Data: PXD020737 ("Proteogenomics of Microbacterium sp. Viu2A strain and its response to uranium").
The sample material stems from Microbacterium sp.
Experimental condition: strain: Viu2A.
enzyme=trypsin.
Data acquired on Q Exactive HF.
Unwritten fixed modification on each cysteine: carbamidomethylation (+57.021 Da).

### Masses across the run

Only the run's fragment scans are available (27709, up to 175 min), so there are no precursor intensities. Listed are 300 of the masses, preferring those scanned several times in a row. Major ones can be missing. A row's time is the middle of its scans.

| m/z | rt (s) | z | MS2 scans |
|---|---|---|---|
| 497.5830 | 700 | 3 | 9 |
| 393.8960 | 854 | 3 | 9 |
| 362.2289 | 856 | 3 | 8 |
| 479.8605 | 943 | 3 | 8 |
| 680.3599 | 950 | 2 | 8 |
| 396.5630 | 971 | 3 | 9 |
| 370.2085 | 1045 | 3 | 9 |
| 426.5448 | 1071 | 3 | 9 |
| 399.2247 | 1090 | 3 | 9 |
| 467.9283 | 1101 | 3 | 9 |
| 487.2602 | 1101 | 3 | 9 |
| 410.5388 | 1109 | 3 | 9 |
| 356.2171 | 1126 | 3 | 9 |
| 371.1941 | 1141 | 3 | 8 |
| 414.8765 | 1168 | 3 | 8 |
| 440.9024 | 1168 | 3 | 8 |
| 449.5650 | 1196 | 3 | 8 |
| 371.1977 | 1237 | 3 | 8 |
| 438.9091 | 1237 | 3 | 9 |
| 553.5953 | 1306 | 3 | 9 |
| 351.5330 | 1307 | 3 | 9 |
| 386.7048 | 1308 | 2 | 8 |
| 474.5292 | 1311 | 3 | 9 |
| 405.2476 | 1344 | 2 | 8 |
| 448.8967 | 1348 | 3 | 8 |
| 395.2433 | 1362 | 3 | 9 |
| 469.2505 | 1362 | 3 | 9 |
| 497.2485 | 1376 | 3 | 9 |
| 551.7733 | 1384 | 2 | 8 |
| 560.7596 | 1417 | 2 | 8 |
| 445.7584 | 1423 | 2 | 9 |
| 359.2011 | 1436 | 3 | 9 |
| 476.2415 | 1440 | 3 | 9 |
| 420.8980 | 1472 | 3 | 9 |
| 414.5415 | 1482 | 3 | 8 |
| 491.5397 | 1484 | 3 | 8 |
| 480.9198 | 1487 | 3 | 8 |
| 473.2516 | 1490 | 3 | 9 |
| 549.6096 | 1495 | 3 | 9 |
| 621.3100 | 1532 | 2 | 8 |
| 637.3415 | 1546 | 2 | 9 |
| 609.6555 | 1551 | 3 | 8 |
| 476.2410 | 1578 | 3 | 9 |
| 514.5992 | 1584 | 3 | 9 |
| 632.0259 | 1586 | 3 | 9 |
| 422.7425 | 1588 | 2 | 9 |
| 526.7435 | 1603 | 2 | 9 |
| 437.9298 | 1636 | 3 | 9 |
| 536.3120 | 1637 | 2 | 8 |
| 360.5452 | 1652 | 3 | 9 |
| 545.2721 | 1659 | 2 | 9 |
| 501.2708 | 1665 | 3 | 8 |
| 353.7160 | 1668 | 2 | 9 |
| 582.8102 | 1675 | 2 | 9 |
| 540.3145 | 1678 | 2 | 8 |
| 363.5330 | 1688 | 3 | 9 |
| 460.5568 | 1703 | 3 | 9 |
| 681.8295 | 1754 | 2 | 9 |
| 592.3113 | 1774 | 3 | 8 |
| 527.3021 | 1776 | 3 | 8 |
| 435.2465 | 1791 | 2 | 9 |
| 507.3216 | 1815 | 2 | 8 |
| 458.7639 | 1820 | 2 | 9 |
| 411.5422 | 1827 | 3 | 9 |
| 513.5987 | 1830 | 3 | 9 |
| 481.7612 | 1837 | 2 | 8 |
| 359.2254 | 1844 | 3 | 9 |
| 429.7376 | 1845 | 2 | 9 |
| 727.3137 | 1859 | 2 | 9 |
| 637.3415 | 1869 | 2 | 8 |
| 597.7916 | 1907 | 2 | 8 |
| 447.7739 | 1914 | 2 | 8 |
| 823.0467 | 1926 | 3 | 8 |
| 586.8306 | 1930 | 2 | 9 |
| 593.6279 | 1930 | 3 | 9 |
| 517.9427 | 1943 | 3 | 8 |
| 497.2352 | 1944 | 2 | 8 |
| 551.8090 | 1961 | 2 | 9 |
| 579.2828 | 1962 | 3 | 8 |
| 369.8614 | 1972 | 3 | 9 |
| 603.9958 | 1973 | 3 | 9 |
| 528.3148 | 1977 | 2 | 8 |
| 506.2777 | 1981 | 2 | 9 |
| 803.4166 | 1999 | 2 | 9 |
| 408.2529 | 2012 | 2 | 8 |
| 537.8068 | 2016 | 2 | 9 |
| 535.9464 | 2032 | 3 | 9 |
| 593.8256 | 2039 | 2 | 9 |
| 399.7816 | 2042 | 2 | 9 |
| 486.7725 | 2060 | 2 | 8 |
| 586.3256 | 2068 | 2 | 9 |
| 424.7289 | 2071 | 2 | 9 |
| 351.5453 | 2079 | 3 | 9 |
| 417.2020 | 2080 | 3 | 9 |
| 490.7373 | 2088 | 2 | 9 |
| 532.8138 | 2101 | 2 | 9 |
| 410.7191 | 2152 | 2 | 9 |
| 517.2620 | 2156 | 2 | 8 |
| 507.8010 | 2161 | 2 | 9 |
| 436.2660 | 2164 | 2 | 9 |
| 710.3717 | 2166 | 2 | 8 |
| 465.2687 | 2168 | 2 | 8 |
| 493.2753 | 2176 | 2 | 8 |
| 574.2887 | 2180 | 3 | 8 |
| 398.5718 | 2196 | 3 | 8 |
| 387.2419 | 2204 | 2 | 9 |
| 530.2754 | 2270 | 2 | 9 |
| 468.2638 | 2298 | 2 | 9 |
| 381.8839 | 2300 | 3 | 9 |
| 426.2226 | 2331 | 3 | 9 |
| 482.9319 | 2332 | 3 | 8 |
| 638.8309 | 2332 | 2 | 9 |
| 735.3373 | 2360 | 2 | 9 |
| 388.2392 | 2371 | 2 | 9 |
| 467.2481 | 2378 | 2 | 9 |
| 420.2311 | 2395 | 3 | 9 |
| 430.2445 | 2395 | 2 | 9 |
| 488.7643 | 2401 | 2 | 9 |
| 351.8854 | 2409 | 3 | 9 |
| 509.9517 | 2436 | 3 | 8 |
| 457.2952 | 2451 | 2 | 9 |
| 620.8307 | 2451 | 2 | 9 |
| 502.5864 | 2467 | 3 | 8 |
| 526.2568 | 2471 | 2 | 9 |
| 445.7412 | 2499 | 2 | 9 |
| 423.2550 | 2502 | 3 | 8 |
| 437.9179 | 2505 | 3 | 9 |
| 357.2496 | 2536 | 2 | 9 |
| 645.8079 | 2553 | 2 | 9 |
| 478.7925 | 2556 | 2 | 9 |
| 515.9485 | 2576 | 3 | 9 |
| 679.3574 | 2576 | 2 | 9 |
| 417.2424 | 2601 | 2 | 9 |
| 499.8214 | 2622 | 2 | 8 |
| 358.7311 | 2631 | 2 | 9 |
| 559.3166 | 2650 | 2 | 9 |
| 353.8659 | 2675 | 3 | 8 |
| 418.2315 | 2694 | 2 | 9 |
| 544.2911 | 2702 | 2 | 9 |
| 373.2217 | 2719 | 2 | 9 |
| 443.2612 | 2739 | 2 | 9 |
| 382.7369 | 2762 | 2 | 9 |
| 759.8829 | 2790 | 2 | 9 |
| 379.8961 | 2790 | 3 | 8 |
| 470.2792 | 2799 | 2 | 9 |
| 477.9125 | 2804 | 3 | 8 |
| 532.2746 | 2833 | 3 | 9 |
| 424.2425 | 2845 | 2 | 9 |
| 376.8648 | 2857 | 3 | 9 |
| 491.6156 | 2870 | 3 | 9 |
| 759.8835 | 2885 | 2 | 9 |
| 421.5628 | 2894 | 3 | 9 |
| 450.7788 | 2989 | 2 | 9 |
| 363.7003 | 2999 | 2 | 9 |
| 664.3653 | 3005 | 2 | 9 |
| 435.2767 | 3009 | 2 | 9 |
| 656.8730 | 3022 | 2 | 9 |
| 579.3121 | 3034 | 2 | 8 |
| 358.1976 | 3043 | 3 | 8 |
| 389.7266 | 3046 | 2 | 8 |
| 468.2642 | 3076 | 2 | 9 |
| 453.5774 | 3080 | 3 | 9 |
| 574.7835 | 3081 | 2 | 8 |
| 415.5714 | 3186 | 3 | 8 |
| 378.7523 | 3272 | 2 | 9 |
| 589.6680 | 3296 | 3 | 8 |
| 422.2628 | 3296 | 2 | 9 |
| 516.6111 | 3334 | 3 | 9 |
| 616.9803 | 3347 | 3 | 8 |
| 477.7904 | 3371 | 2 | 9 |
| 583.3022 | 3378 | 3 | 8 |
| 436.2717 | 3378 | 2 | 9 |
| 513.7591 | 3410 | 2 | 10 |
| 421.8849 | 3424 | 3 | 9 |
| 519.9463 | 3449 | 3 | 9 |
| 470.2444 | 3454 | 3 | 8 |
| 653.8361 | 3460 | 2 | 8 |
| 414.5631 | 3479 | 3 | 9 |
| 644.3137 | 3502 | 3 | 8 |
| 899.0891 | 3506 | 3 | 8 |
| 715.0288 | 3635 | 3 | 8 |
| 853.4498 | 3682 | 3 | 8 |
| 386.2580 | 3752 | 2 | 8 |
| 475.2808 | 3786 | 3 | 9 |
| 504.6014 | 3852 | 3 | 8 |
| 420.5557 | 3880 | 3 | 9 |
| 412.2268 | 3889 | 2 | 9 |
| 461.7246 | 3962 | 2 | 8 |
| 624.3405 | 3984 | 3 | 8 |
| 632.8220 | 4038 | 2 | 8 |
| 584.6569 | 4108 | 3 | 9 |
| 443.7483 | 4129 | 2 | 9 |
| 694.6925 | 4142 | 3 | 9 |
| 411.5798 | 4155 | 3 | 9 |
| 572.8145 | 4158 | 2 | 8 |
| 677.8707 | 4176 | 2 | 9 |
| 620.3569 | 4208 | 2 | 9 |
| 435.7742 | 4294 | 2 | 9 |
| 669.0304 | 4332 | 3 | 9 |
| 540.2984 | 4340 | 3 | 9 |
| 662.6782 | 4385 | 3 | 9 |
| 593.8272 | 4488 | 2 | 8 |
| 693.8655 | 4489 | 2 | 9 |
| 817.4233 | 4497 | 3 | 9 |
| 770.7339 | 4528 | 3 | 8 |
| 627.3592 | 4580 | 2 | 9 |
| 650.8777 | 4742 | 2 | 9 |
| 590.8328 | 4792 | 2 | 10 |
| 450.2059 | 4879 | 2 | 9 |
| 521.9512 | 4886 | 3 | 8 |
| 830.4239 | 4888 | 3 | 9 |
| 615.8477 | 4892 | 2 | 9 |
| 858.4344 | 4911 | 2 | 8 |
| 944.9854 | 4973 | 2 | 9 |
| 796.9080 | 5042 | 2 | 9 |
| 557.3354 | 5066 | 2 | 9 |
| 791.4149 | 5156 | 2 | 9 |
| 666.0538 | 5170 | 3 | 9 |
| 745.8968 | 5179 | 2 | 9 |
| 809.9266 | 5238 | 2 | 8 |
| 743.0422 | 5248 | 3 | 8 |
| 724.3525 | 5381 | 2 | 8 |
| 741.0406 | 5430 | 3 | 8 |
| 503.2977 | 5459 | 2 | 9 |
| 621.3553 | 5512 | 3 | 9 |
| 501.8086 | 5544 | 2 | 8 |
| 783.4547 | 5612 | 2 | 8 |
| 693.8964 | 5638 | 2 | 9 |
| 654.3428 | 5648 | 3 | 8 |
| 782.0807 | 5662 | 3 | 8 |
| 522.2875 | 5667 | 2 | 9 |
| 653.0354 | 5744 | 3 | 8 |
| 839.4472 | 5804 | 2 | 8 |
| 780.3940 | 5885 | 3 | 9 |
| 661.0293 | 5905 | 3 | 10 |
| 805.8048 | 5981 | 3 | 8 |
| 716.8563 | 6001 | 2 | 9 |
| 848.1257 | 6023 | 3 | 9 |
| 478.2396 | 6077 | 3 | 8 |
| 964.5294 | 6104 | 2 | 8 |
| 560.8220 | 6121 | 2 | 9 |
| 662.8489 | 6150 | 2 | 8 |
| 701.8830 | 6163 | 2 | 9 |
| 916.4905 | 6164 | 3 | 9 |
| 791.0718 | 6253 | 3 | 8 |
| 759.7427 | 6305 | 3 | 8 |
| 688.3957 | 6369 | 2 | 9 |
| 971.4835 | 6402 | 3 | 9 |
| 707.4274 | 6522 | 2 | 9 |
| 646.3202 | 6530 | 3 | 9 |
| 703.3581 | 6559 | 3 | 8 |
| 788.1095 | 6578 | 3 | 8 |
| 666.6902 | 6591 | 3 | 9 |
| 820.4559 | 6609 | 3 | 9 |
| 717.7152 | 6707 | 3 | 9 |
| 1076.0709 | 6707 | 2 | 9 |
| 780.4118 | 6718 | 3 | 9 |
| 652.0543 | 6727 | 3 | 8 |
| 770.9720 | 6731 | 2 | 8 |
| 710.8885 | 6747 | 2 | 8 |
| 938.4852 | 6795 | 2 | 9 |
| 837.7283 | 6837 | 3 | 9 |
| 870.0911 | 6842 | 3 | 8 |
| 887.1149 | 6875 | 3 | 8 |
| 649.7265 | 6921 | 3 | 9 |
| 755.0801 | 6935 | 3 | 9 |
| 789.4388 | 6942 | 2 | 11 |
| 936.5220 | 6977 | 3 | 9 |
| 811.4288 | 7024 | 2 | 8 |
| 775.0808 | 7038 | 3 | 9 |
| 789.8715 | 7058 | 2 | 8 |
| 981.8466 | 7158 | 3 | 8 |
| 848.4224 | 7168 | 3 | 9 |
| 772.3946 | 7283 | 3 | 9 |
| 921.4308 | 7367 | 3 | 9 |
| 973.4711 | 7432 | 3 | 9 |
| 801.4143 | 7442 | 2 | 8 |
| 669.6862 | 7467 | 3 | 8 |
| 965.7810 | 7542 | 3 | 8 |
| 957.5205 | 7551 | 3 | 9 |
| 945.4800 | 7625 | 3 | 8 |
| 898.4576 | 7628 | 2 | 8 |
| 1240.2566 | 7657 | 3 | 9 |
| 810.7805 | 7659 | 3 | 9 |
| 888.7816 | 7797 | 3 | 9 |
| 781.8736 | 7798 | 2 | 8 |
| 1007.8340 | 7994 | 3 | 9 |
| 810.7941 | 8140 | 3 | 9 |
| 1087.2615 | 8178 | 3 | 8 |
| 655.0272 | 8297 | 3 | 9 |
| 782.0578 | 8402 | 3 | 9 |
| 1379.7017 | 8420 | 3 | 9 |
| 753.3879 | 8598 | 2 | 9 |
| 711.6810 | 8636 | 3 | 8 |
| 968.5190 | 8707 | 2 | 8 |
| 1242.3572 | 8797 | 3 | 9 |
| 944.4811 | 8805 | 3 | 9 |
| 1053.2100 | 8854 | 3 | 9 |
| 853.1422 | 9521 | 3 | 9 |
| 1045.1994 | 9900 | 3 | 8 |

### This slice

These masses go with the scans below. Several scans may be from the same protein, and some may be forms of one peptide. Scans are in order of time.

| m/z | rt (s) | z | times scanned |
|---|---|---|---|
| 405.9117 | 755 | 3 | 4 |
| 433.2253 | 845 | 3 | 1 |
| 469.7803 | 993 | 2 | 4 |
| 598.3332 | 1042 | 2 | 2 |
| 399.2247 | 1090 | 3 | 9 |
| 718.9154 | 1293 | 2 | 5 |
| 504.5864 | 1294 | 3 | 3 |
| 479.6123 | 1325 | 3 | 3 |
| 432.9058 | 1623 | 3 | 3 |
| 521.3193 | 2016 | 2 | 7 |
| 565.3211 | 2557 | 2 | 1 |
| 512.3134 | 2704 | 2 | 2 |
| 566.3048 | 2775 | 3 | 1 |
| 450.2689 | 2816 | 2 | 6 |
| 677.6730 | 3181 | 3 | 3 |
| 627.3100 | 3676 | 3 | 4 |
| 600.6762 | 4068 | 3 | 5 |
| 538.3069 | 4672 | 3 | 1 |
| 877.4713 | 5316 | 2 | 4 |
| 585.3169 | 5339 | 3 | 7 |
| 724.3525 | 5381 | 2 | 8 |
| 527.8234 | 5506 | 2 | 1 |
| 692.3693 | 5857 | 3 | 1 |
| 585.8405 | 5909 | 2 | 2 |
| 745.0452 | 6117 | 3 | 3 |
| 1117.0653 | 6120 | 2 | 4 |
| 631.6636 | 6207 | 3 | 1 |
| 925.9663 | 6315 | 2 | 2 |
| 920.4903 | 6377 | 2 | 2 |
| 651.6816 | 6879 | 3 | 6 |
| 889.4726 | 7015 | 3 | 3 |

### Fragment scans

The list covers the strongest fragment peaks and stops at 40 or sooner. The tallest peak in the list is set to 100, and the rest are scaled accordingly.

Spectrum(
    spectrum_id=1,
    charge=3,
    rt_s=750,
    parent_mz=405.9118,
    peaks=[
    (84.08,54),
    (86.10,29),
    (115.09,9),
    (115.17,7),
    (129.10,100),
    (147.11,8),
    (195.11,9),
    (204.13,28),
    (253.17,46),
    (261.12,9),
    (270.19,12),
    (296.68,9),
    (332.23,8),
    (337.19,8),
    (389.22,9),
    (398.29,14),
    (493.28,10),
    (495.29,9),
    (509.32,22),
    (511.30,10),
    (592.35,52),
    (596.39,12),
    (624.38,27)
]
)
Suggested sequence: IRKPEPYKGK, 99%
Source protein: Large ribosomal subunit protein uL6 (rplF, A0AAD3X3L4, Microbacterium maritypicum)
Ion assignments: 84.08 is imm K-NH3, 86.10 is imm L/I, 129.10 is y1-H2O+, 147.11 is y1+, 204.13 is y2+, 253.17 is b2-NH3+, 261.12 is int. PY, 270.19 is b2+, 296.68 is y5++, 332.23 is y3+, 398.29 is b3+, 511.30 is int. RKPE, 592.35 is y5+, 596.39 is a5+, 624.38 is b5+

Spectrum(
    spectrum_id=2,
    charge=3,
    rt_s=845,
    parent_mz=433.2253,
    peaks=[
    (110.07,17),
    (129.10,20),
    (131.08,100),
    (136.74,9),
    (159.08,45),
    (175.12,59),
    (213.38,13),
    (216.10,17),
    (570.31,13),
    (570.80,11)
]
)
Suggested sequence: SAGVVHSVDRDR, 90%
Source protein: Pyridoxal phosphate homeostasis protein (MLI01_10810, A0A4Y4B3K5, Microbacterium maritypicum)
Ion assignments: 110.07 is imm H, 131.08 is a2+, 159.08 is b2+, 175.12 is y1+, 216.10 is b3+, 570.31 is y10++

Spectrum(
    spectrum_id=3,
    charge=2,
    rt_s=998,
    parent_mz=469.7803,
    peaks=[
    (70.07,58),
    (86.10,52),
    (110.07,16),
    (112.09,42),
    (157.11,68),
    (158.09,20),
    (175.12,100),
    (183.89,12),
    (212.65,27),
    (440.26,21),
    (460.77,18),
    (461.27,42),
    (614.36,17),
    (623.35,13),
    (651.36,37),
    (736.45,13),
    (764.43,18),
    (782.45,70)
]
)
Suggested sequence: RPAPASALR, 99%
Source protein: Aspartate--tRNA ligase (aspS, A0ACD4B8C9, Microbacterium maritypicum)
Ion assignments: 70.07 is imm P, 86.10 is imm L/I, 112.09 is imm R-NH3, 157.11 is y1-H2O+, 158.09 is y1-NH3+, 175.12 is y1+, 460.77 is p-H2O++, 461.27 is p-NH3++, 614.36 is y6+, 651.36 is b7+, 764.43 is b8+, 782.45 is y8+

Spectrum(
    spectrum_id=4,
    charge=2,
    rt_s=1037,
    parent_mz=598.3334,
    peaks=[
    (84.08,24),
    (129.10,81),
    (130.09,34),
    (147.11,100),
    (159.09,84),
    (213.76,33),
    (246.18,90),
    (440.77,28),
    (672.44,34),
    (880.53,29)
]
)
Suggested sequence: WEAHKAQVVK, 90%
Source protein: 30S ribosomal protein S1 (rpsA, A0ACD4B9M4, Microbacterium maritypicum)
Ion assignments: 84.08 is imm K-NH3, 129.10 is y1-H2O+, 130.09 is y1-NH3+, 147.11 is y1+, 159.09 is imm W, 246.18 is y2+, 440.77 is y8++, 672.44 is y6+, 880.53 is y8+

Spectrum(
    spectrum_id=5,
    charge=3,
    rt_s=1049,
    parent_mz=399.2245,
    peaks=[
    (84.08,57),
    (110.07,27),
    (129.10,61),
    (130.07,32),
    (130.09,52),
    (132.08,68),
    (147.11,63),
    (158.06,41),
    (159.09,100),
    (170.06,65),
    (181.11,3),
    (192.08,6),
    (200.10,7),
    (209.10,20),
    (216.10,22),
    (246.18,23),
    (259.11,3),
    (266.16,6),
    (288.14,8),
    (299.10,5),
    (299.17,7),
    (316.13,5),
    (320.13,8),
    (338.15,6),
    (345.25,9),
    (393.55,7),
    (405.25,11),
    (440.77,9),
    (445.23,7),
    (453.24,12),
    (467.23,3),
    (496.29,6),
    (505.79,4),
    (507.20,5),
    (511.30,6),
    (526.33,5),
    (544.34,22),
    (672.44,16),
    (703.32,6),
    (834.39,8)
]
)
The same neutral mass as scan 4, at another charge and at about the same time. Recurring here: that scan's y1+, y2+, y6+ and y8++.
Suggested sequence: WEAHKAQVVK, 99%
Source protein: 30S ribosomal protein S1 (rpsA, A0ACD4B9M4, Microbacterium maritypicum)
Ion assignments: 84.08 is imm K-NH3, 110.07 is imm H, 129.10 is y1-H2O+, 130.09 is y1-NH3+, 147.11 is y1+, 159.09 is imm W, 181.11 is int. AH-CO, 200.10 is int. AQ, 209.10 is int. AH, 246.18 is y2+, 266.16 is int. HK, 288.14 is a2+, 299.17 is int. AQV, 316.13 is b2+, 320.13 is int. EAH-H2O, 338.15 is int. EAH, 345.25 is y3+, 393.55 is p-NH3+++, 405.25 is y7++, 440.77 is y8++, 467.23 is b8-NH3++, 496.29 is y9-H2O++, 544.34 is y5+, 672.44 is y6+, 834.39 is b7-NH3+

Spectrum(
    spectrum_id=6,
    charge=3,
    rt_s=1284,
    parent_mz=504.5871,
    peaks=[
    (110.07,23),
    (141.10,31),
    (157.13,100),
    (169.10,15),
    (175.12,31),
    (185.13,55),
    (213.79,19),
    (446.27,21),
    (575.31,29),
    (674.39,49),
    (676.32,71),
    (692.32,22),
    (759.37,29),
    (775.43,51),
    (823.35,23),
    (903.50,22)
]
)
Suggested sequence: APTDSHQTVEATVR, 99%
Source protein: Potassium transporter Trk (NMQ05_02040, A0ACD4B6U3, Microbacterium maritypicum)
Ion assignments: 110.07 is imm H, 141.10 is a2+, 169.10 is b2+, 175.12 is y1+, 446.27 is y4+, 575.31 is y5+, 674.39 is y6+, 775.43 is y7+, 903.50 is y8+

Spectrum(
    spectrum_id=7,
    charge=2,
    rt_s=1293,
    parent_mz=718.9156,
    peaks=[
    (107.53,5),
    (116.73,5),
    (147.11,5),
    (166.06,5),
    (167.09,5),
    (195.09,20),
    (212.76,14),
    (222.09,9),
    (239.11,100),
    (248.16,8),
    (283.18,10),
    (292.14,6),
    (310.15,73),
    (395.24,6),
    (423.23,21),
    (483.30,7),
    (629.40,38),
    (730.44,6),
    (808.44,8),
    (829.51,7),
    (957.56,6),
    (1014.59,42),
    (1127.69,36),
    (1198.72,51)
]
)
Suggested sequence: THAIGQVTPGKVTK, 99%
Source protein: 30S ribosomal protein S1 (rpsA, A0ACD4B9M4, Microbacterium maritypicum)
Ion assignments: 147.11 is y1+, 239.11 is b2+, 248.16 is y2+, 283.18 is int. PGK, 292.14 is b3-H2O+, 310.15 is b3+, 395.24 is a4+, 423.23 is b4+, 629.40 is y6+, 730.44 is y7+, 808.44 is b8+, 829.51 is y8+, 957.56 is y9+, 1014.59 is y10+, 1127.69 is y11+, 1198.72 is y12+

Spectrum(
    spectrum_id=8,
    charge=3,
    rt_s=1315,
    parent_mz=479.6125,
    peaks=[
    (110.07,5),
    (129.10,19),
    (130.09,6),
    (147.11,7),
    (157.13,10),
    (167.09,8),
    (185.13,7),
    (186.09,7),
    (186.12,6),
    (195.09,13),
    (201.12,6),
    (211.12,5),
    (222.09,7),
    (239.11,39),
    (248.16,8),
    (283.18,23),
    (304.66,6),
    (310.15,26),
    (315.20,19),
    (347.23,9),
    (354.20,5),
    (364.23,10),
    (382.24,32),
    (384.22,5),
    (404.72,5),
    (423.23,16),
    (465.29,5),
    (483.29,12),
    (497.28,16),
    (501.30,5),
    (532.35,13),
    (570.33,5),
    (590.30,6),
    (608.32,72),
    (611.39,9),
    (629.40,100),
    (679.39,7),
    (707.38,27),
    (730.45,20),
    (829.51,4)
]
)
The same neutral mass as scan 7, in a different charge state and at about the same time. The peaks in common include scan 7's b2+, b3+, b4+, y1+, y2+, y6+, y7+ and y8+.
Suggested sequence: THAIGQVTPGKVTK, 99%
Source protein: 30S ribosomal protein S1 (rpsA, A0ACD4B9M4, Microbacterium maritypicum)
Ion assignments: 110.07 is imm H, 129.10 is y1-H2O+, 130.09 is y1-NH3+, 147.11 is y1+, 157.13 is int. AI-CO, 185.13 is int. AI, 186.09 is int. GQ, 186.12 is int. GK, 201.12 is int. VT, 211.12 is a2+, 239.11 is b2+, 248.16 is y2+, 283.18 is int. PGK, 304.66 is b6++, 310.15 is b3+, 315.20 is y6++, 347.23 is y3+, 354.20 is b7++, 382.24 is int. PGKV, 384.22 is int. TPGK, 404.72 is b8++, 423.23 is b4+, 483.29 is int. PGKVT, 532.35 is y5+, 590.30 is b6-H2O+, 608.32 is b6+, 611.39 is y6-H2O+, 629.40 is y6+, 679.39 is a7+, 707.38 is b7+, 730.45 is y7+, 829.51 is y8+

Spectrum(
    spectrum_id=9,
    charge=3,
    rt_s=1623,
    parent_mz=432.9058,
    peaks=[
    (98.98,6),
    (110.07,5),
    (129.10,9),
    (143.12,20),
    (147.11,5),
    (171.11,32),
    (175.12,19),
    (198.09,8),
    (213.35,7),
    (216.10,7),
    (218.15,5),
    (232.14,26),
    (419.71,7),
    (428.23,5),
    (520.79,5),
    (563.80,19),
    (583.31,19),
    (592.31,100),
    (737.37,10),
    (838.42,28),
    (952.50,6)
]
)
Suggested sequence: IGSAITGPRPDRG, 90%
Source protein: Pyridoxal phosphate homeostasis protein (MLI01_10810, A0A4Y4B3K5, Microbacterium maritypicum)
Ion assignments: 143.12 is a2+, 171.11 is b2+, 198.09 is int. GSA-H2O, 216.10 is int. GSA, 232.14 is y2+, 419.71 is y8-NH3++, 428.23 is y8++, 563.80 is y11++, 592.31 is y12++, 737.37 is y7-NH3+, 838.42 is y8-NH3+

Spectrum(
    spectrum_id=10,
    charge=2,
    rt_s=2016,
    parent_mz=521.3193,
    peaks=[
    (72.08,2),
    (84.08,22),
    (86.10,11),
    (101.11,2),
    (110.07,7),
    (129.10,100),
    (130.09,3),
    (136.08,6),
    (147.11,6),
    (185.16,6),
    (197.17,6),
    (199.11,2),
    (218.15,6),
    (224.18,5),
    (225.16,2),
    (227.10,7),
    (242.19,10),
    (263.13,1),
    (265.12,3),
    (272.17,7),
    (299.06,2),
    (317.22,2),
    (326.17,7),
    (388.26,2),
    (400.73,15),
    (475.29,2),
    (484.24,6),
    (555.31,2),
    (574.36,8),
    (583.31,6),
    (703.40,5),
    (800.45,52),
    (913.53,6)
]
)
Suggested sequence: KLPEVSAVAK, 99%
Source protein: GTPase Der (der, A0A4Y4BCM1, Microbacterium maritypicum)
Ion assignments: 72.08 is imm V, 84.08 is imm K-NH3, 86.10 is imm L/I, 101.11 is a1+, 129.10 is y1-H2O+, 130.09 is y1-NH3+, 147.11 is y1+, 199.11 is int. PE-CO, 218.15 is y2+, 224.18 is b2-H2O+, 225.16 is b2-NH3+, 227.10 is int. PE, 242.19 is b2+, 317.22 is y3+, 326.17 is int. PEV, 388.26 is y4+, 400.73 is y8++, 475.29 is y5+, 484.24 is int. PEVSA, 574.36 is y6+, 583.31 is int. PEVSAV, 703.40 is y7+, 800.45 is y8+, 913.53 is y9+

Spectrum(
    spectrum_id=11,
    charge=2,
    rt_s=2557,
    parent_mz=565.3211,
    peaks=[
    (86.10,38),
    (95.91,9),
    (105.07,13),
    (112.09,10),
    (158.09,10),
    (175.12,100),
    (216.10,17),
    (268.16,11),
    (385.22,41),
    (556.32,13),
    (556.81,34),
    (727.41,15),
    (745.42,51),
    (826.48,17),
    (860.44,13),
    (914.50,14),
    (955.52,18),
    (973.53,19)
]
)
Suggested sequence: RIDVGSVVER, 98%
Source protein: Flagellar biosynthesis protein (F6W70_08915, A0AAD4A0D7, Microbacterium maritypicum)
Ion assignments: 86.10 is imm L/I, 112.09 is imm R-NH3, 158.09 is y1-NH3+, 175.12 is y1+, 385.22 is b3+, 556.32 is p-H2O++, 556.81 is p-NH3++, 727.41 is b7+, 745.42 is y7+, 826.48 is b8+, 860.44 is y8+, 955.52 is b9+, 973.53 is y9+

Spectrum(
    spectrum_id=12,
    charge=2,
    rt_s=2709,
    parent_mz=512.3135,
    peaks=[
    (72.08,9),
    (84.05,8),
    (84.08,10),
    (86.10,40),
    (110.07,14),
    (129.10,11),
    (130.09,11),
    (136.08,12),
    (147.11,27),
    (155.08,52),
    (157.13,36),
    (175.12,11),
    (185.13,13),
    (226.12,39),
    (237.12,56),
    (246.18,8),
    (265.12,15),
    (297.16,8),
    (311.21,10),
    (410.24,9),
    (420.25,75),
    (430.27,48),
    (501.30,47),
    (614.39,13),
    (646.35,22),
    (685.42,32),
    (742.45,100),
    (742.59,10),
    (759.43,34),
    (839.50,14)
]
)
Suggested sequence: LAPGAIAPSVK, 99%
Source protein: tRNA (Adenine-N1)-methyltransferase (NMQ05_09180, A0ACD4BB60, Microbacterium maritypicum)
Ion assignments: 72.08 is imm V, 84.08 is imm K-NH3, 86.10 is imm L/I, 129.10 is y1-H2O+, 130.09 is y1-NH3+, 147.11 is y1+, 155.08 is int. PG, 157.13 is a2+, 185.13 is b2+, 226.12 is int. APG, 246.18 is y2+, 297.16 is int. APGA, 410.24 is b5+, 420.25 is y9++, 430.27 is y4+, 501.30 is y5+, 614.39 is y6+, 685.42 is y7+, 742.45 is y8+, 839.50 is y9+

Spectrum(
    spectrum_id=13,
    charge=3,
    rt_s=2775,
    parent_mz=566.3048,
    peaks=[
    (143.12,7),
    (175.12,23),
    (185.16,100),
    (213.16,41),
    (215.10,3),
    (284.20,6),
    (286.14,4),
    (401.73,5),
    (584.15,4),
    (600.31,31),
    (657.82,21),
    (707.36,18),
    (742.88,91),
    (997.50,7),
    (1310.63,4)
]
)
Suggested sequence: VIAVDANPDRGTLAER, 90%
Source protein: AAA family ATPase (F6W70_10435, A0AAD3X890, Microbacterium maritypicum)
Ion assignments: 175.12 is y1+, 185.16 is a2+, 213.16 is b2+, 215.10 is int. VD, 284.20 is b3+, 286.14 is int. AVD, 401.73 is y7++, 600.31 is y11++, 657.82 is y12++, 707.36 is y13++, 742.88 is y14++, 997.50 is y9-NH3+

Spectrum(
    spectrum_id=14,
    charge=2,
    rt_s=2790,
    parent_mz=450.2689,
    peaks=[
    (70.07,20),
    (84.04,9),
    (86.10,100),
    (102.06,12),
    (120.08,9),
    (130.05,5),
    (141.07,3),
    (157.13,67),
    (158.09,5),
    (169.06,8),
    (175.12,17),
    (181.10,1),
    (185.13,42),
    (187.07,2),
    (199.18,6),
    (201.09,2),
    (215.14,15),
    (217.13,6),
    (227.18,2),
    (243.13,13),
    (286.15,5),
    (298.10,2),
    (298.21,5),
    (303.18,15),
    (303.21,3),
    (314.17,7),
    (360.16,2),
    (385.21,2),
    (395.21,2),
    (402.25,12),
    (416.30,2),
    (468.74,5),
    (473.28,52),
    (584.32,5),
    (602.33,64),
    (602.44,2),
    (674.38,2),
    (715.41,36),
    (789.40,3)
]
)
Suggested sequence: ALIEAVGAR, 99%
Source protein: Phosphopyruvate hydratase (eno, A0ACD4B373, Microbacterium maritypicum)
Ion assignments: 84.04 is imm E-H2O, 86.10 is imm L/I, 102.06 is imm E, 157.13 is a2+, 158.09 is y1-NH3+, 175.12 is y1+, 185.13 is b2+, 199.18 is int. LI-CO, 201.09 is int. EA, 215.14 is int. IE-CO, 227.18 is int. LI, 243.13 is int. IE, 286.15 is y3-NH3+, 298.21 is b3+, 303.18 is y3+, 314.17 is int. IEA, 402.25 is y4+, 473.28 is y5+, 584.32 is y6-H2O+, 602.33 is y6+, 715.41 is y7+

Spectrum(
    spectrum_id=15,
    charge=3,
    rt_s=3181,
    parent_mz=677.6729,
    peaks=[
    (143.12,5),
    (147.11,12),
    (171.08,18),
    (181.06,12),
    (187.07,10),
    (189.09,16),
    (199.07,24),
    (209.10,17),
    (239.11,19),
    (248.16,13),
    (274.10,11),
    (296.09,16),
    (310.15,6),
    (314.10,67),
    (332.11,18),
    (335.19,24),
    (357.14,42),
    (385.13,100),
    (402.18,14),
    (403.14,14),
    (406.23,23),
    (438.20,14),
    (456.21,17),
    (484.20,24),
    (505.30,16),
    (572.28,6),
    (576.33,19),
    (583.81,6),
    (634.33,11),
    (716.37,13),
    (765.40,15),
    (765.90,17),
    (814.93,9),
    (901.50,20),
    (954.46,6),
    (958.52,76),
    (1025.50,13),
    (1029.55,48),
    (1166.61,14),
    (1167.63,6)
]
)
Suggested sequence: ESDAVVYTHAGPEVAVASTK, 99%
Source protein: Glutamine--fructose-6-phosphate aminotransferase [isomerizing] (glmS, A0AAD3ZYG9, Microbacterium maritypicum)
Ion assignments: 147.11 is y1+, 187.07 is int. DA, 189.09 is a2+, 199.07 is b2-H2O+, 209.10 is int. HA, 239.11 is int. TH, 248.16 is y2+, 274.10 is int. SDA, 310.15 is int. THA, 314.10 is b3-H2O+, 332.11 is b3+, 335.19 is y3+, 385.13 is b4-H2O+, 402.18 is int. YTH, 403.14 is b4+, 406.23 is y4+, 484.20 is b5-H2O+, 505.30 is y5+, 576.33 is y6+, 583.81 is y12++, 634.33 is y13++, 765.40 is y15++, 765.90 is y15++ M+1, 814.93 is y16++, 901.50 is y9+, 958.52 is y10+, 1029.55 is y11+, 1166.61 is y12+

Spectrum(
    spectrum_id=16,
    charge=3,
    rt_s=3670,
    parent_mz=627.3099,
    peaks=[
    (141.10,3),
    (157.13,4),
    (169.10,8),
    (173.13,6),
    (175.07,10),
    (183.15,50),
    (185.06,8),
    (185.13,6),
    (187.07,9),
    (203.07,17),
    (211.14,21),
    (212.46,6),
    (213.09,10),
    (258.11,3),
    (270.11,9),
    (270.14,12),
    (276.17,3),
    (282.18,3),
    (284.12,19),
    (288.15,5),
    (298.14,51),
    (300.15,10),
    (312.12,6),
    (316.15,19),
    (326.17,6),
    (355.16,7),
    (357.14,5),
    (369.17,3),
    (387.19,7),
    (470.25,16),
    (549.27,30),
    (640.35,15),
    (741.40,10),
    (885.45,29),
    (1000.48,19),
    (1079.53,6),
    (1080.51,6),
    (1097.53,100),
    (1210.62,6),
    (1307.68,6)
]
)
Suggested sequence: DSLADAPLPDGSTGIGHTR, 99%
Source protein: Glutamine--fructose-6-phosphate aminotransferase [isomerizing] (glmS, A0AAD3ZYG9, Microbacterium maritypicum)
Ion assignments: 141.10 is int. AP-CO, 157.13 is int. LA-CO, 169.10 is int. AP, 175.07 is a2+, 183.15 is int. PL-CO, 185.06 is b2-H2O+, 185.13 is int. LA, 187.07 is int. AD, 203.07 is b2+, 211.14 is int. PL, 213.09 is int. PD, 258.11 is int. ADA, 270.11 is int. PDG, 276.17 is y2+, 282.18 is int. APL, 284.12 is int. DAP, 288.15 is a3+, 298.14 is b3-H2O+, 300.15 is int. LAD, 316.15 is b3+, 326.17 is int. LPD, 355.16 is int. ADAP, 357.14 is int. PDGS, 369.17 is b4-H2O+, 387.19 is b4+, 470.25 is y4+, 549.27 is y11++, 640.35 is y6+, 741.40 is y7+, 885.45 is y9+, 1000.48 is y10+, 1079.53 is y11-H2O+, 1080.51 is y11-NH3+, 1097.53 is y11+, 1210.62 is y12+, 1307.68 is y13+

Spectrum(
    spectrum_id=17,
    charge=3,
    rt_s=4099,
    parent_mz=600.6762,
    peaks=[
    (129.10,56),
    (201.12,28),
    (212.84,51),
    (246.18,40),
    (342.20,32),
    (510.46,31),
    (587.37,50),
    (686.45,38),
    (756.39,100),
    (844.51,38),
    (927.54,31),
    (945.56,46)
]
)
Suggested sequence: IKENDGVVTGTVIEVVK, 90%
Source protein: 30S ribosomal protein S1 (rpsA, A0ACD4B9M4, Microbacterium maritypicum)
Ion assignments: 129.10 is y1-H2O+, 201.12 is int. VT, 246.18 is y2+, 342.20 is int. VIE, 587.37 is y5+, 686.45 is y6+, 756.39 is b7+, 844.51 is y8+, 927.54 is y9-H2O+, 945.56 is y9+

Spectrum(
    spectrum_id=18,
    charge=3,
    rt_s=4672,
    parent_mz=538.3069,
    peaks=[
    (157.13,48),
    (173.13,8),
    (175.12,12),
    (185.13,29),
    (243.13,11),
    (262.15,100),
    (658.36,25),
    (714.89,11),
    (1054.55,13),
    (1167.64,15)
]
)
Suggested sequence: ALIEAVGAREILDSR, 90%
Source protein: Phosphopyruvate hydratase (eno, A0ACD4B373, Microbacterium maritypicum)
Ion assignments: 157.13 is a2+, 175.12 is y1+, 185.13 is b2+, 243.13 is int. IE, 262.15 is y2+, 658.36 is y12++, 714.89 is y13++

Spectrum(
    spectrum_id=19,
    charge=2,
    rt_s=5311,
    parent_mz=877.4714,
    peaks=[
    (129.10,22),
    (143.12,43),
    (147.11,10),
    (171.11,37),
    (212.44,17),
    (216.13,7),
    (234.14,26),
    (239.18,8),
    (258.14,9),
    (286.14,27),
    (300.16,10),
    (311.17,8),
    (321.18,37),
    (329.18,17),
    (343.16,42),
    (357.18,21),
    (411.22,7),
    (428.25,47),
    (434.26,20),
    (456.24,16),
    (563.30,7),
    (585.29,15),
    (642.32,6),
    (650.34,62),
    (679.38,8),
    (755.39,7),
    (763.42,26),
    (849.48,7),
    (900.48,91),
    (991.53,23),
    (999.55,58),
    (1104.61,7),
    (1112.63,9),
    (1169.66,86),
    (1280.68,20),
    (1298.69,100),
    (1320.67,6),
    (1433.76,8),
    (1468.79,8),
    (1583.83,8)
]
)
Suggested sequence: VADGIEGLVHISELSSK, 99%
Source protein: 30S ribosomal protein S1 (rpsA, A0ACD4B9M4, Microbacterium maritypicum)
Ion assignments: 129.10 is y1-H2O+, 143.12 is a2+, 147.11 is y1+, 171.11 is b2+, 216.13 is y2-H2O+, 234.14 is y2+, 258.14 is a3+, 286.14 is b3+, 300.16 is int. GIE, 321.18 is y3+, 343.16 is b4+, 357.18 is int. ADGI, 428.25 is a5+, 434.26 is y4+, 456.24 is b5+, 563.30 is y5+, 585.29 is b6+, 642.32 is b7+, 650.34 is y6+, 755.39 is b8+, 763.42 is y7+, 900.48 is y8+, 991.53 is b10+, 999.55 is y9+, 1104.61 is b11+, 1112.63 is y10+, 1169.66 is y11+, 1280.68 is y12-H2O+, 1298.69 is y12+, 1320.67 is b13+, 1433.76 is b14+, 1468.79 is y14+, 1583.83 is y15+

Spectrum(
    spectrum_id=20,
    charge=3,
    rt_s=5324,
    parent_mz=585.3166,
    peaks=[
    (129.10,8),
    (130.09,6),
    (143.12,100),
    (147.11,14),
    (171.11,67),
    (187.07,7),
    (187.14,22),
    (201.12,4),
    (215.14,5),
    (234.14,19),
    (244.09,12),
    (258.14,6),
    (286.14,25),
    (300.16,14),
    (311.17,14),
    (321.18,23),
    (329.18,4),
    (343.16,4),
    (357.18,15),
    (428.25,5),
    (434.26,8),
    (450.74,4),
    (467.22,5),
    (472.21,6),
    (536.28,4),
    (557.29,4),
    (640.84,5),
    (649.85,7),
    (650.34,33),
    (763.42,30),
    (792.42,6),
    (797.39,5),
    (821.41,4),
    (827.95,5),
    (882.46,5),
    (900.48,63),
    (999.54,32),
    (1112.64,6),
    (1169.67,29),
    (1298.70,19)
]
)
Same neutral mass as scan 19, in a different charge state and at about the same time. Shared peaks include scan 19's y3+, y4+, y6+, y7+, y8+, y9+, y10+ and y12+.
Suggested sequence: VADGIEGLVHISELSSK, 99%
Source protein: 30S ribosomal protein S1 (rpsA, A0ACD4B9M4, Microbacterium maritypicum)
Ion assignments: 129.10 is y1-H2O+, 130.09 is y1-NH3+, 143.12 is a2+, 147.11 is y1+, 171.11 is b2+, 187.07 is int. AD, 201.12 is int. IS, 234.14 is y2+, 244.09 is int. ADG, 258.14 is a3+, 286.14 is b3+, 300.16 is int. GIE, 321.18 is y3+, 343.16 is b4+, 357.18 is int. ADGI, 434.26 is y4+, 450.74 is y8++, 640.84 is y12-H2O++, 649.85 is y12++, 650.34 is y6+, 763.42 is y7+, 792.42 is y15++, 882.46 is y8-H2O+, 900.48 is y8+, 999.54 is y9+, 1112.64 is y10+, 1298.70 is y12+

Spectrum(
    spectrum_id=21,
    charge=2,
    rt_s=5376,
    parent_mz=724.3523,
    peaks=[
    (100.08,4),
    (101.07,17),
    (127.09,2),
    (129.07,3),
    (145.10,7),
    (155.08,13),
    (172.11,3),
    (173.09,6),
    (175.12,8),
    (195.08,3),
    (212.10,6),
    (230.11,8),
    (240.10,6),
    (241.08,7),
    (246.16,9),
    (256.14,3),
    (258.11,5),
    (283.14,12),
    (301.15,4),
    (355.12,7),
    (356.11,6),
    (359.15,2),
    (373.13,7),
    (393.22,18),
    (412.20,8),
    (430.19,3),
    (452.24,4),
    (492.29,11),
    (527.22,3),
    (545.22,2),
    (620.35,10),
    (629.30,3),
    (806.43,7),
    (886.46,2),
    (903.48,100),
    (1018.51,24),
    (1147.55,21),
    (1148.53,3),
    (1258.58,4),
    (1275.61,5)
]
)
Suggested sequence: ATQEDPWQVFAR, 99%
Source protein: 30S ribosomal protein S1 (rpsA, A0ACD4B9M4, Microbacterium maritypicum)
Ion assignments: 101.07 is imm Q, 145.10 is a2+, 155.08 is b2-H2O+, 173.09 is b2+, 175.12 is y1+, 212.10 is int. TQ-H2O, 230.11 is int. TQ, 240.10 is int. QE-H2O, 246.16 is y2+, 258.11 is int. QE, 283.14 is b3-H2O+, 301.15 is b3+, 355.12 is int. QED-H2O, 359.15 is int. TQE, 373.13 is int. QED, 393.22 is y3+, 412.20 is int. PWQ, 430.19 is b4+, 452.24 is y7++, 492.29 is y4+, 545.22 is b5+, 620.35 is y5+, 629.30 is y10-H2O++, 806.43 is y6+, 886.46 is y7-NH3+, 903.48 is y7+, 1018.51 is y8+, 1147.55 is y9+, 1258.58 is y10-NH3+, 1275.61 is y10+

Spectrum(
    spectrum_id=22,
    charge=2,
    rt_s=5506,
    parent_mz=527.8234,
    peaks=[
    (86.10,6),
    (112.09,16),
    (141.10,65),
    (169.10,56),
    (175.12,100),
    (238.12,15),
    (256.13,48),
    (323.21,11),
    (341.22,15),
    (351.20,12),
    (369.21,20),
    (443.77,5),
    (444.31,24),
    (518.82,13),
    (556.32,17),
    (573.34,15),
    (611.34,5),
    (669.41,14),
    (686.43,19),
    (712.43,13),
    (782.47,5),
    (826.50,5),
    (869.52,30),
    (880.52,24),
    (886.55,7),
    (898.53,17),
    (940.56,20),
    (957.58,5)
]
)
Suggested sequence: PASLIELRR, 99%
Source protein: 30S ribosomal protein S1 (rpsA, A0ACD4B9M4, Microbacterium maritypicum)
Ion assignments: 86.10 is imm L/I, 112.09 is imm R-NH3, 141.10 is a2+, 169.10 is b2+, 175.12 is y1+, 238.12 is b3-H2O+, 256.13 is b3+, 341.22 is a4+, 351.20 is b4-H2O+, 369.21 is b4+, 443.77 is y7++, 444.31 is y3+, 518.82 is p-H2O++, 556.32 is y4-NH3+, 573.34 is y4+, 611.34 is b6+, 669.41 is y5-NH3+, 686.43 is y5+, 869.52 is y7-NH3+, 880.52 is b8+, 886.55 is y7+, 940.56 is y8-NH3+, 957.58 is y8+

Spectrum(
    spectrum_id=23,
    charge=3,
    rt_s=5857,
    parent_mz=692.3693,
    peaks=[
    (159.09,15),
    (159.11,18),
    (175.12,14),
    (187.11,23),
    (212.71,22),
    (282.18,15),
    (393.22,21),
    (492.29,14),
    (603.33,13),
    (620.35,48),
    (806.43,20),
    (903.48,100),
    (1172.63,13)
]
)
Relative to scan 21, the neutral mass is about 627.40 Da heavier. The peaks in common include that scan's y1+, y3+, y4+, y5+, y6+ and y7+. Shifted by that mass: scan 21's b5+ to 1172.63 (b11+ here).
Suggested sequence: VSLSLKATQEDPWQVFAR, 90%
Source protein: 30S ribosomal protein S1 (rpsA, A0ACD4B9M4, Microbacterium maritypicum)
Ion assignments: 159.09 is imm W, 159.11 is a2+, 175.12 is y1+, 187.11 is b2+, 282.18 is b3-H2O+, 393.22 is y3+, 492.29 is y4+, 603.33 is y5-NH3+, 620.35 is y5+, 806.43 is y6+, 903.48 is y7+, 1172.63 is b11+

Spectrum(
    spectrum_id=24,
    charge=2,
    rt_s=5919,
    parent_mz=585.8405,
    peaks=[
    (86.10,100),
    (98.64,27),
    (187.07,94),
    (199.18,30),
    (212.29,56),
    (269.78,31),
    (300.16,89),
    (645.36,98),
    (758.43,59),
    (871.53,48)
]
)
Suggested sequence: GELLIEEVIR, 90%
Source protein: Flagellar biosynthesis protein (F6W70_08915, A0AAD4A0D7, Microbacterium maritypicum)
Ion assignments: 86.10 is imm L/I, 187.07 is b2+, 300.16 is b3+, 645.36 is y5+, 758.43 is y6+, 871.53 is y7+

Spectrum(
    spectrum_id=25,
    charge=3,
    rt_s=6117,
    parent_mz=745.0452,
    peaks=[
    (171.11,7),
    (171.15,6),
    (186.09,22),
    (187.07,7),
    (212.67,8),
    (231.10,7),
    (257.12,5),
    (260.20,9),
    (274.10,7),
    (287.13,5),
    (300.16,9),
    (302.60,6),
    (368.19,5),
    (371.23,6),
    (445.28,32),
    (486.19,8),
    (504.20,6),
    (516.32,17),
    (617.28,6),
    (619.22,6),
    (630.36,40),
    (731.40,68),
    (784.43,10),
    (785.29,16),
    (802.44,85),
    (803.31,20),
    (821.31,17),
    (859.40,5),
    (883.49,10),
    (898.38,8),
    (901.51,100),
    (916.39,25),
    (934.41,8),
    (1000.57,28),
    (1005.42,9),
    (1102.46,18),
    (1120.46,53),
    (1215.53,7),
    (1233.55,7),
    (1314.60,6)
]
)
Suggested sequence: SGETEDTTIADLVVATNAGQIK, 99%
Source protein: Phosphopyruvate hydratase (eno, A0ACD4B373, Microbacterium maritypicum)
Ion assignments: 171.11 is int. VA, 186.09 is int. NA, 187.07 is int. GE, 231.10 is int. ET, 257.12 is int. AGQ, 260.20 is y2+, 274.10 is b3+, 287.13 is int. ATN, 300.16 is int. IAD, 371.23 is y3-NH3+, 445.28 is y4+, 486.19 is b5-H2O+, 504.20 is b5+, 516.32 is y5+, 619.22 is b6+, 630.36 is y6+, 731.40 is y7+, 784.43 is y8-H2O+, 802.44 is y8+, 803.31 is b8-H2O+, 821.31 is b8+, 883.49 is y9-H2O+, 901.51 is y9+, 916.39 is b9-H2O+, 934.41 is b9+, 1000.57 is y10+, 1005.42 is b10+, 1102.46 is b11-H2O+, 1120.46 is b11+, 1215.53 is b12-H2O+, 1233.55 is b12+, 1314.60 is b13-H2O+

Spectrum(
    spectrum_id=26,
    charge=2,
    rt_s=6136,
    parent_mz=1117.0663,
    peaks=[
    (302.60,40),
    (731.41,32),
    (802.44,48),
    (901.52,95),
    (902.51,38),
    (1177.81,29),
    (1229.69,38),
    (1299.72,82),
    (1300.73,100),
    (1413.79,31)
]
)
The same neutral mass as scan 25, at another charge and at about the same time. The peaks in common include that scan's y7+, y8+ and y9+.
Suggested sequence: SGETEDTTIADLVVATNAGQIK, 60%
Source protein: Phosphopyruvate hydratase (eno, A0ACD4B373, Microbacterium maritypicum), if the peptide is right
Ion assignments: 731.41 is y7+, 802.44 is y8+, 901.52 is y9+, 1299.72 is y13+, 1300.73 is y13+ M+1

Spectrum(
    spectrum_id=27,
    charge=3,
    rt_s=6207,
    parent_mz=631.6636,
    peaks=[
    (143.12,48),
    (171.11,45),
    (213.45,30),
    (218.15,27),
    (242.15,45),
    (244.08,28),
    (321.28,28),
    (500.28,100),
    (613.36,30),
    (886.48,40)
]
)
Suggested sequence: GLAYVLFNEDGTLGGPAAK, 90%
Source protein: Aspartate--tRNA ligase (aspS, A0ACD4B8C9, Microbacterium maritypicum)
Ion assignments: 143.12 is a2+, 171.11 is b2+, 218.15 is y2+, 242.15 is b3+, 500.28 is y6+, 613.36 is y7+, 886.48 is y10+

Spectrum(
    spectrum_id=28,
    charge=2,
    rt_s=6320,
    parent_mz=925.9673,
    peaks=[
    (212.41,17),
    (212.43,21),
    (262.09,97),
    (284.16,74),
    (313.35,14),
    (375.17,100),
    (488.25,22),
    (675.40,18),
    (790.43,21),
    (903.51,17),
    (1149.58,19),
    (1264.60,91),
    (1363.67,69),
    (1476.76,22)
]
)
Suggested sequence: TCLLVDDMIDTGGTIVK, 99%
Source protein: Ribose-phosphate diphosphokinase (NMQ05_06000, A0ACD4B9B2, Microbacterium maritypicum)
Ion assignments: 262.09 is b2+, 375.17 is b3+, 488.25 is b4+, 675.40 is y7+, 790.43 is y8+, 903.51 is y9+, 1149.58 is y11+, 1264.60 is y12+, 1363.67 is y13+, 1476.76 is y14+

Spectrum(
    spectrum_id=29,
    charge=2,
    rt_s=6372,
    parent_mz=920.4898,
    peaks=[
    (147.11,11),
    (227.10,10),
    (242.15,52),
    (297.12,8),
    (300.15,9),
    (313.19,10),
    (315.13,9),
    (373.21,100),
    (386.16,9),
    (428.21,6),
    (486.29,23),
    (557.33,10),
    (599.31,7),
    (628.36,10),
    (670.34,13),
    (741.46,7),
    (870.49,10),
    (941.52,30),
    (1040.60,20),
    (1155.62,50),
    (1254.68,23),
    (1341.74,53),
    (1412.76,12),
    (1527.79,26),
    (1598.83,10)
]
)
Suggested sequence: GAIADASVDVAELAALPEK, 99%
Source protein: Glutamine--fructose-6-phosphate aminotransferase [isomerizing] (glmS, A0AAD3ZYG9, Microbacterium maritypicum)
Ion assignments: 147.11 is y1+, 227.10 is int. PE, 242.15 is b3+, 300.15 is int. IAD, 313.19 is b4+, 373.21 is y3+, 428.21 is b5+, 486.29 is y4+, 557.33 is y5+, 628.36 is y6+, 741.46 is y7+, 870.49 is y8+, 941.52 is y9+, 1040.60 is y10+, 1155.62 is y11+, 1254.68 is y12+, 1341.74 is y13+, 1412.76 is y14+, 1527.79 is y15+, 1598.83 is y16+

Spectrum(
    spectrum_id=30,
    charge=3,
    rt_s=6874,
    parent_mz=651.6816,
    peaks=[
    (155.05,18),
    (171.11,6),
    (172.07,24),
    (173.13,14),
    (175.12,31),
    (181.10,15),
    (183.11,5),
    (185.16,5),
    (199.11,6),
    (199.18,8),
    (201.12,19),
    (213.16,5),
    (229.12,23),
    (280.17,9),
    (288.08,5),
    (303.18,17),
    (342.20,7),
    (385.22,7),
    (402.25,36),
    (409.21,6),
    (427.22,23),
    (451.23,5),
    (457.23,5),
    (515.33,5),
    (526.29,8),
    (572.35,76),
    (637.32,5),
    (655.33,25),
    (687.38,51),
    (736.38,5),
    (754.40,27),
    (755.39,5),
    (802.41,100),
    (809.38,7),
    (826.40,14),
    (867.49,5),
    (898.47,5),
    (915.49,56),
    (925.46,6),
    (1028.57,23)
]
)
Suggested sequence: GNPTVEVEVLLDDGIVQR, 99%
Source protein: Phosphopyruvate hydratase (eno, A0ACD4B373, Microbacterium maritypicum)
Ion assignments: 155.05 is b2-NH3+, 171.11 is int. GI, 172.07 is b2+, 173.13 is int. TV-CO, 175.12 is y1+, 181.10 is int. PT-H2O, 183.11 is int. TV-H2O, 185.16 is int. VL-CO, 199.11 is int. PT, 201.12 is int. TV, 213.16 is int. VL, 229.12 is int. VE, 288.08 is int. DDG, 303.18 is y2+, 342.20 is int. EVL, 385.22 is y3-NH3+, 402.25 is y3+, 427.22 is int. PTVE, 451.23 is b5-H2O+, 457.23 is int. VEVE, 515.33 is y4+, 526.29 is int. PTVEV, 572.35 is y5+, 687.38 is y6+, 802.41 is y7+, 809.38 is b8-NH3+, 826.40 is b8+, 898.47 is y8-NH3+, 915.49 is y8+, 925.46 is b9+, 1028.57 is y9+

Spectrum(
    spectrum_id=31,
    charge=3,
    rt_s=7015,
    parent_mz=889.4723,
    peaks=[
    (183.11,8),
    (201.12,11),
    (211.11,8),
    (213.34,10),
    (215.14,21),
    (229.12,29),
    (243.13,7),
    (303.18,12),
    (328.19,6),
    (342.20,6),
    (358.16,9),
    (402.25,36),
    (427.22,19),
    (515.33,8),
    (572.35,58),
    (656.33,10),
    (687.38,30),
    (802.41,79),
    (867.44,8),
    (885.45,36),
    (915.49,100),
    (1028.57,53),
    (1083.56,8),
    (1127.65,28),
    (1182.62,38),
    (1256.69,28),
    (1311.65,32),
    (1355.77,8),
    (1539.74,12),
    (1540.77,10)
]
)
Compared with scan 30, this peptide measures about 713.37 Da heavier. Shared peaks include scan 30's y2+, y3+, y4+, y5+, y6+, y7+, y8+ and y9+. Shifted by that mass: that scan's b2+ to 885.45 (b8+ here).
Suggested sequence: EILDSRGNPTVEVEVLLDDGIVQR, 99%
Source protein: Phosphopyruvate hydratase (eno, A0ACD4B373, Microbacterium maritypicum)
Ion assignments: 183.11 is int. TV-H2O, 201.12 is int. TV, 215.14 is a2+, 229.12 is int. LD, 243.13 is b2+, 303.18 is y2+, 328.19 is int. VEV, 342.20 is int. ILD, 358.16 is int. EVE, 402.25 is y3+, 427.22 is int. PTVE, 515.33 is y4+, 572.35 is y5+, 656.33 is b12++, 687.38 is y6+, 802.41 is y7+, 867.44 is b8-H2O+, 885.45 is b8+, 915.49 is y8+, 1028.57 is y9+, 1083.56 is b10+, 1127.65 is y10+, 1182.62 is b11+, 1256.69 is y11+, 1311.65 is b12+, 1355.77 is y12+

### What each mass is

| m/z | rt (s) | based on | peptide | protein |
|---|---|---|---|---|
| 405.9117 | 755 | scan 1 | IRKPEPYKGK | rplF |
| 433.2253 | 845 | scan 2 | SAGVVHSVDRDR | Pyridoxal phosphate homeostasis protein (A0A4Y4B3K5) |
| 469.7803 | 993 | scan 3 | RPAPASALR | aspS |
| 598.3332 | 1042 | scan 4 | WEAHKAQVVK | rpsA |
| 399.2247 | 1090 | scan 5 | WEAHKAQVVK | rpsA |
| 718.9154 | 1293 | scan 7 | THAIGQVTPGKVTK | rpsA |
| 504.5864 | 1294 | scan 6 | APTDSHQTVEATVR | Potassium transporter Trk (A0ACD4B6U3) |
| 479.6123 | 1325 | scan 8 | THAIGQVTPGKVTK | rpsA |
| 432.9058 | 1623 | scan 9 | IGSAITGPRPDRG | Pyridoxal phosphate homeostasis protein (A0A4Y4B3K5) |
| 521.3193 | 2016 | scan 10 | KLPEVSAVAK | der |
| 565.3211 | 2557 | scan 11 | RIDVGSVVER | Flagellar biosynthesis protein (A0AAD4A0D7) |
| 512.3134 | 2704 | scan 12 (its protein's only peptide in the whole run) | LAPGAIAPSVK | tRNA (Adenine-N1)-methyltransferase (A0ACD4BB60) (rests on one peptide) |
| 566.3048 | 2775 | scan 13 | VIAVDANPDRGTLAER | AAA family ATPase (A0AAD3X890) |
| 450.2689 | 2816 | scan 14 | ALIEAVGAR | eno |
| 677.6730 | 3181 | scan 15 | ESDAVVYTHAGPEVAVASTK | glmS |
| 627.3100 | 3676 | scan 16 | DSLADAPLPDGSTGIGHTR | glmS |
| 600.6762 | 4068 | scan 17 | IKENDGVVTGTVIEVVK | rpsA |
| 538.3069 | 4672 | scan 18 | ALIEAVGAREILDSR | eno |
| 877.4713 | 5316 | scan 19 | VADGIEGLVHISELSSK | rpsA |
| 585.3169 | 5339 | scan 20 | VADGIEGLVHISELSSK | rpsA |
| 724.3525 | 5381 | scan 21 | ATQEDPWQVFAR | rpsA |
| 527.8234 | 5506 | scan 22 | PASLIELRR | rpsA |
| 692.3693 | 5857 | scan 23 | VSLSLKATQEDPWQVFAR | rpsA |
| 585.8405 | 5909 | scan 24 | GELLIEEVIR | Flagellar biosynthesis protein (A0AAD4A0D7) |
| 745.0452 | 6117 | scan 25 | SGETEDTTIADLVVATNAGQIK | eno |
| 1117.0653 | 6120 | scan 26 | SGETEDTTIADLVVATNAGQIK (uncertain) | eno, if the peptide is right |
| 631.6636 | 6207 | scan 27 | GLAYVLFNEDGTLGGPAAK | aspS |
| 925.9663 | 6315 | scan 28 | TCLLVDDMIDTGGTIVK | Ribose-phosphate diphosphokinase (A0ACD4B9B2) |
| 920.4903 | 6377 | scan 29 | GAIADASVDVAELAALPEK | glmS |
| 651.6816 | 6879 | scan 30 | GNPTVEVEVLLDDGIVQR | eno |
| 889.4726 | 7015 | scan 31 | EILDSRGNPTVEVEVLLDDGIVQR | eno |

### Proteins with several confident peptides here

- Scans 2 and 9: 2 peptides of Pyridoxal phosphate homeostasis protein (MLI01_10810, A0A4Y4B3K5, Microbacterium maritypicum). These scans cover residues 102-113 and 223-235 of its 235 residues.
- Scans 3 and 27: 2 peptides of Aspartate--tRNA ligase (aspS, A0ACD4B8C9, Microbacterium maritypicum). These scans cover residues 133-141 and 344-362 of its 593 residues.
- Scans 4, 5, 7, 8, 17, 19, 20, 21, 22 and 23: 7 peptides of 30S ribosomal protein S1 (rpsA, A0ACD4B9M4, Microbacterium maritypicum). These scans cover residues 121-137, 151-159, 274-305, 315-331 and 430-439 of its 484 residues.
- Scans 11 and 24: 2 peptides of Flagellar biosynthesis protein (F6W70_08915, A0AAD4A0D7, Microbacterium maritypicum). These scans cover residues 19-28 and 173-182 of its 338 residues.
- Scans 14, 18, 25, 30 and 31: 5 peptides of Phosphopyruvate hydratase (eno, A0ACD4B373, Microbacterium maritypicum). These scans cover residues 2-34 and 365-386 of its 426 residues. Scan 26 may belong here too.
- Scans 15, 16 and 29: 3 peptides of Glutamine--fructose-6-phosphate aminotransferase [isomerizing] (glmS, A0AAD3ZYG9, Microbacterium maritypicum). These scans cover residues 57-75, 387-406 and 427-445 of its 615 residues.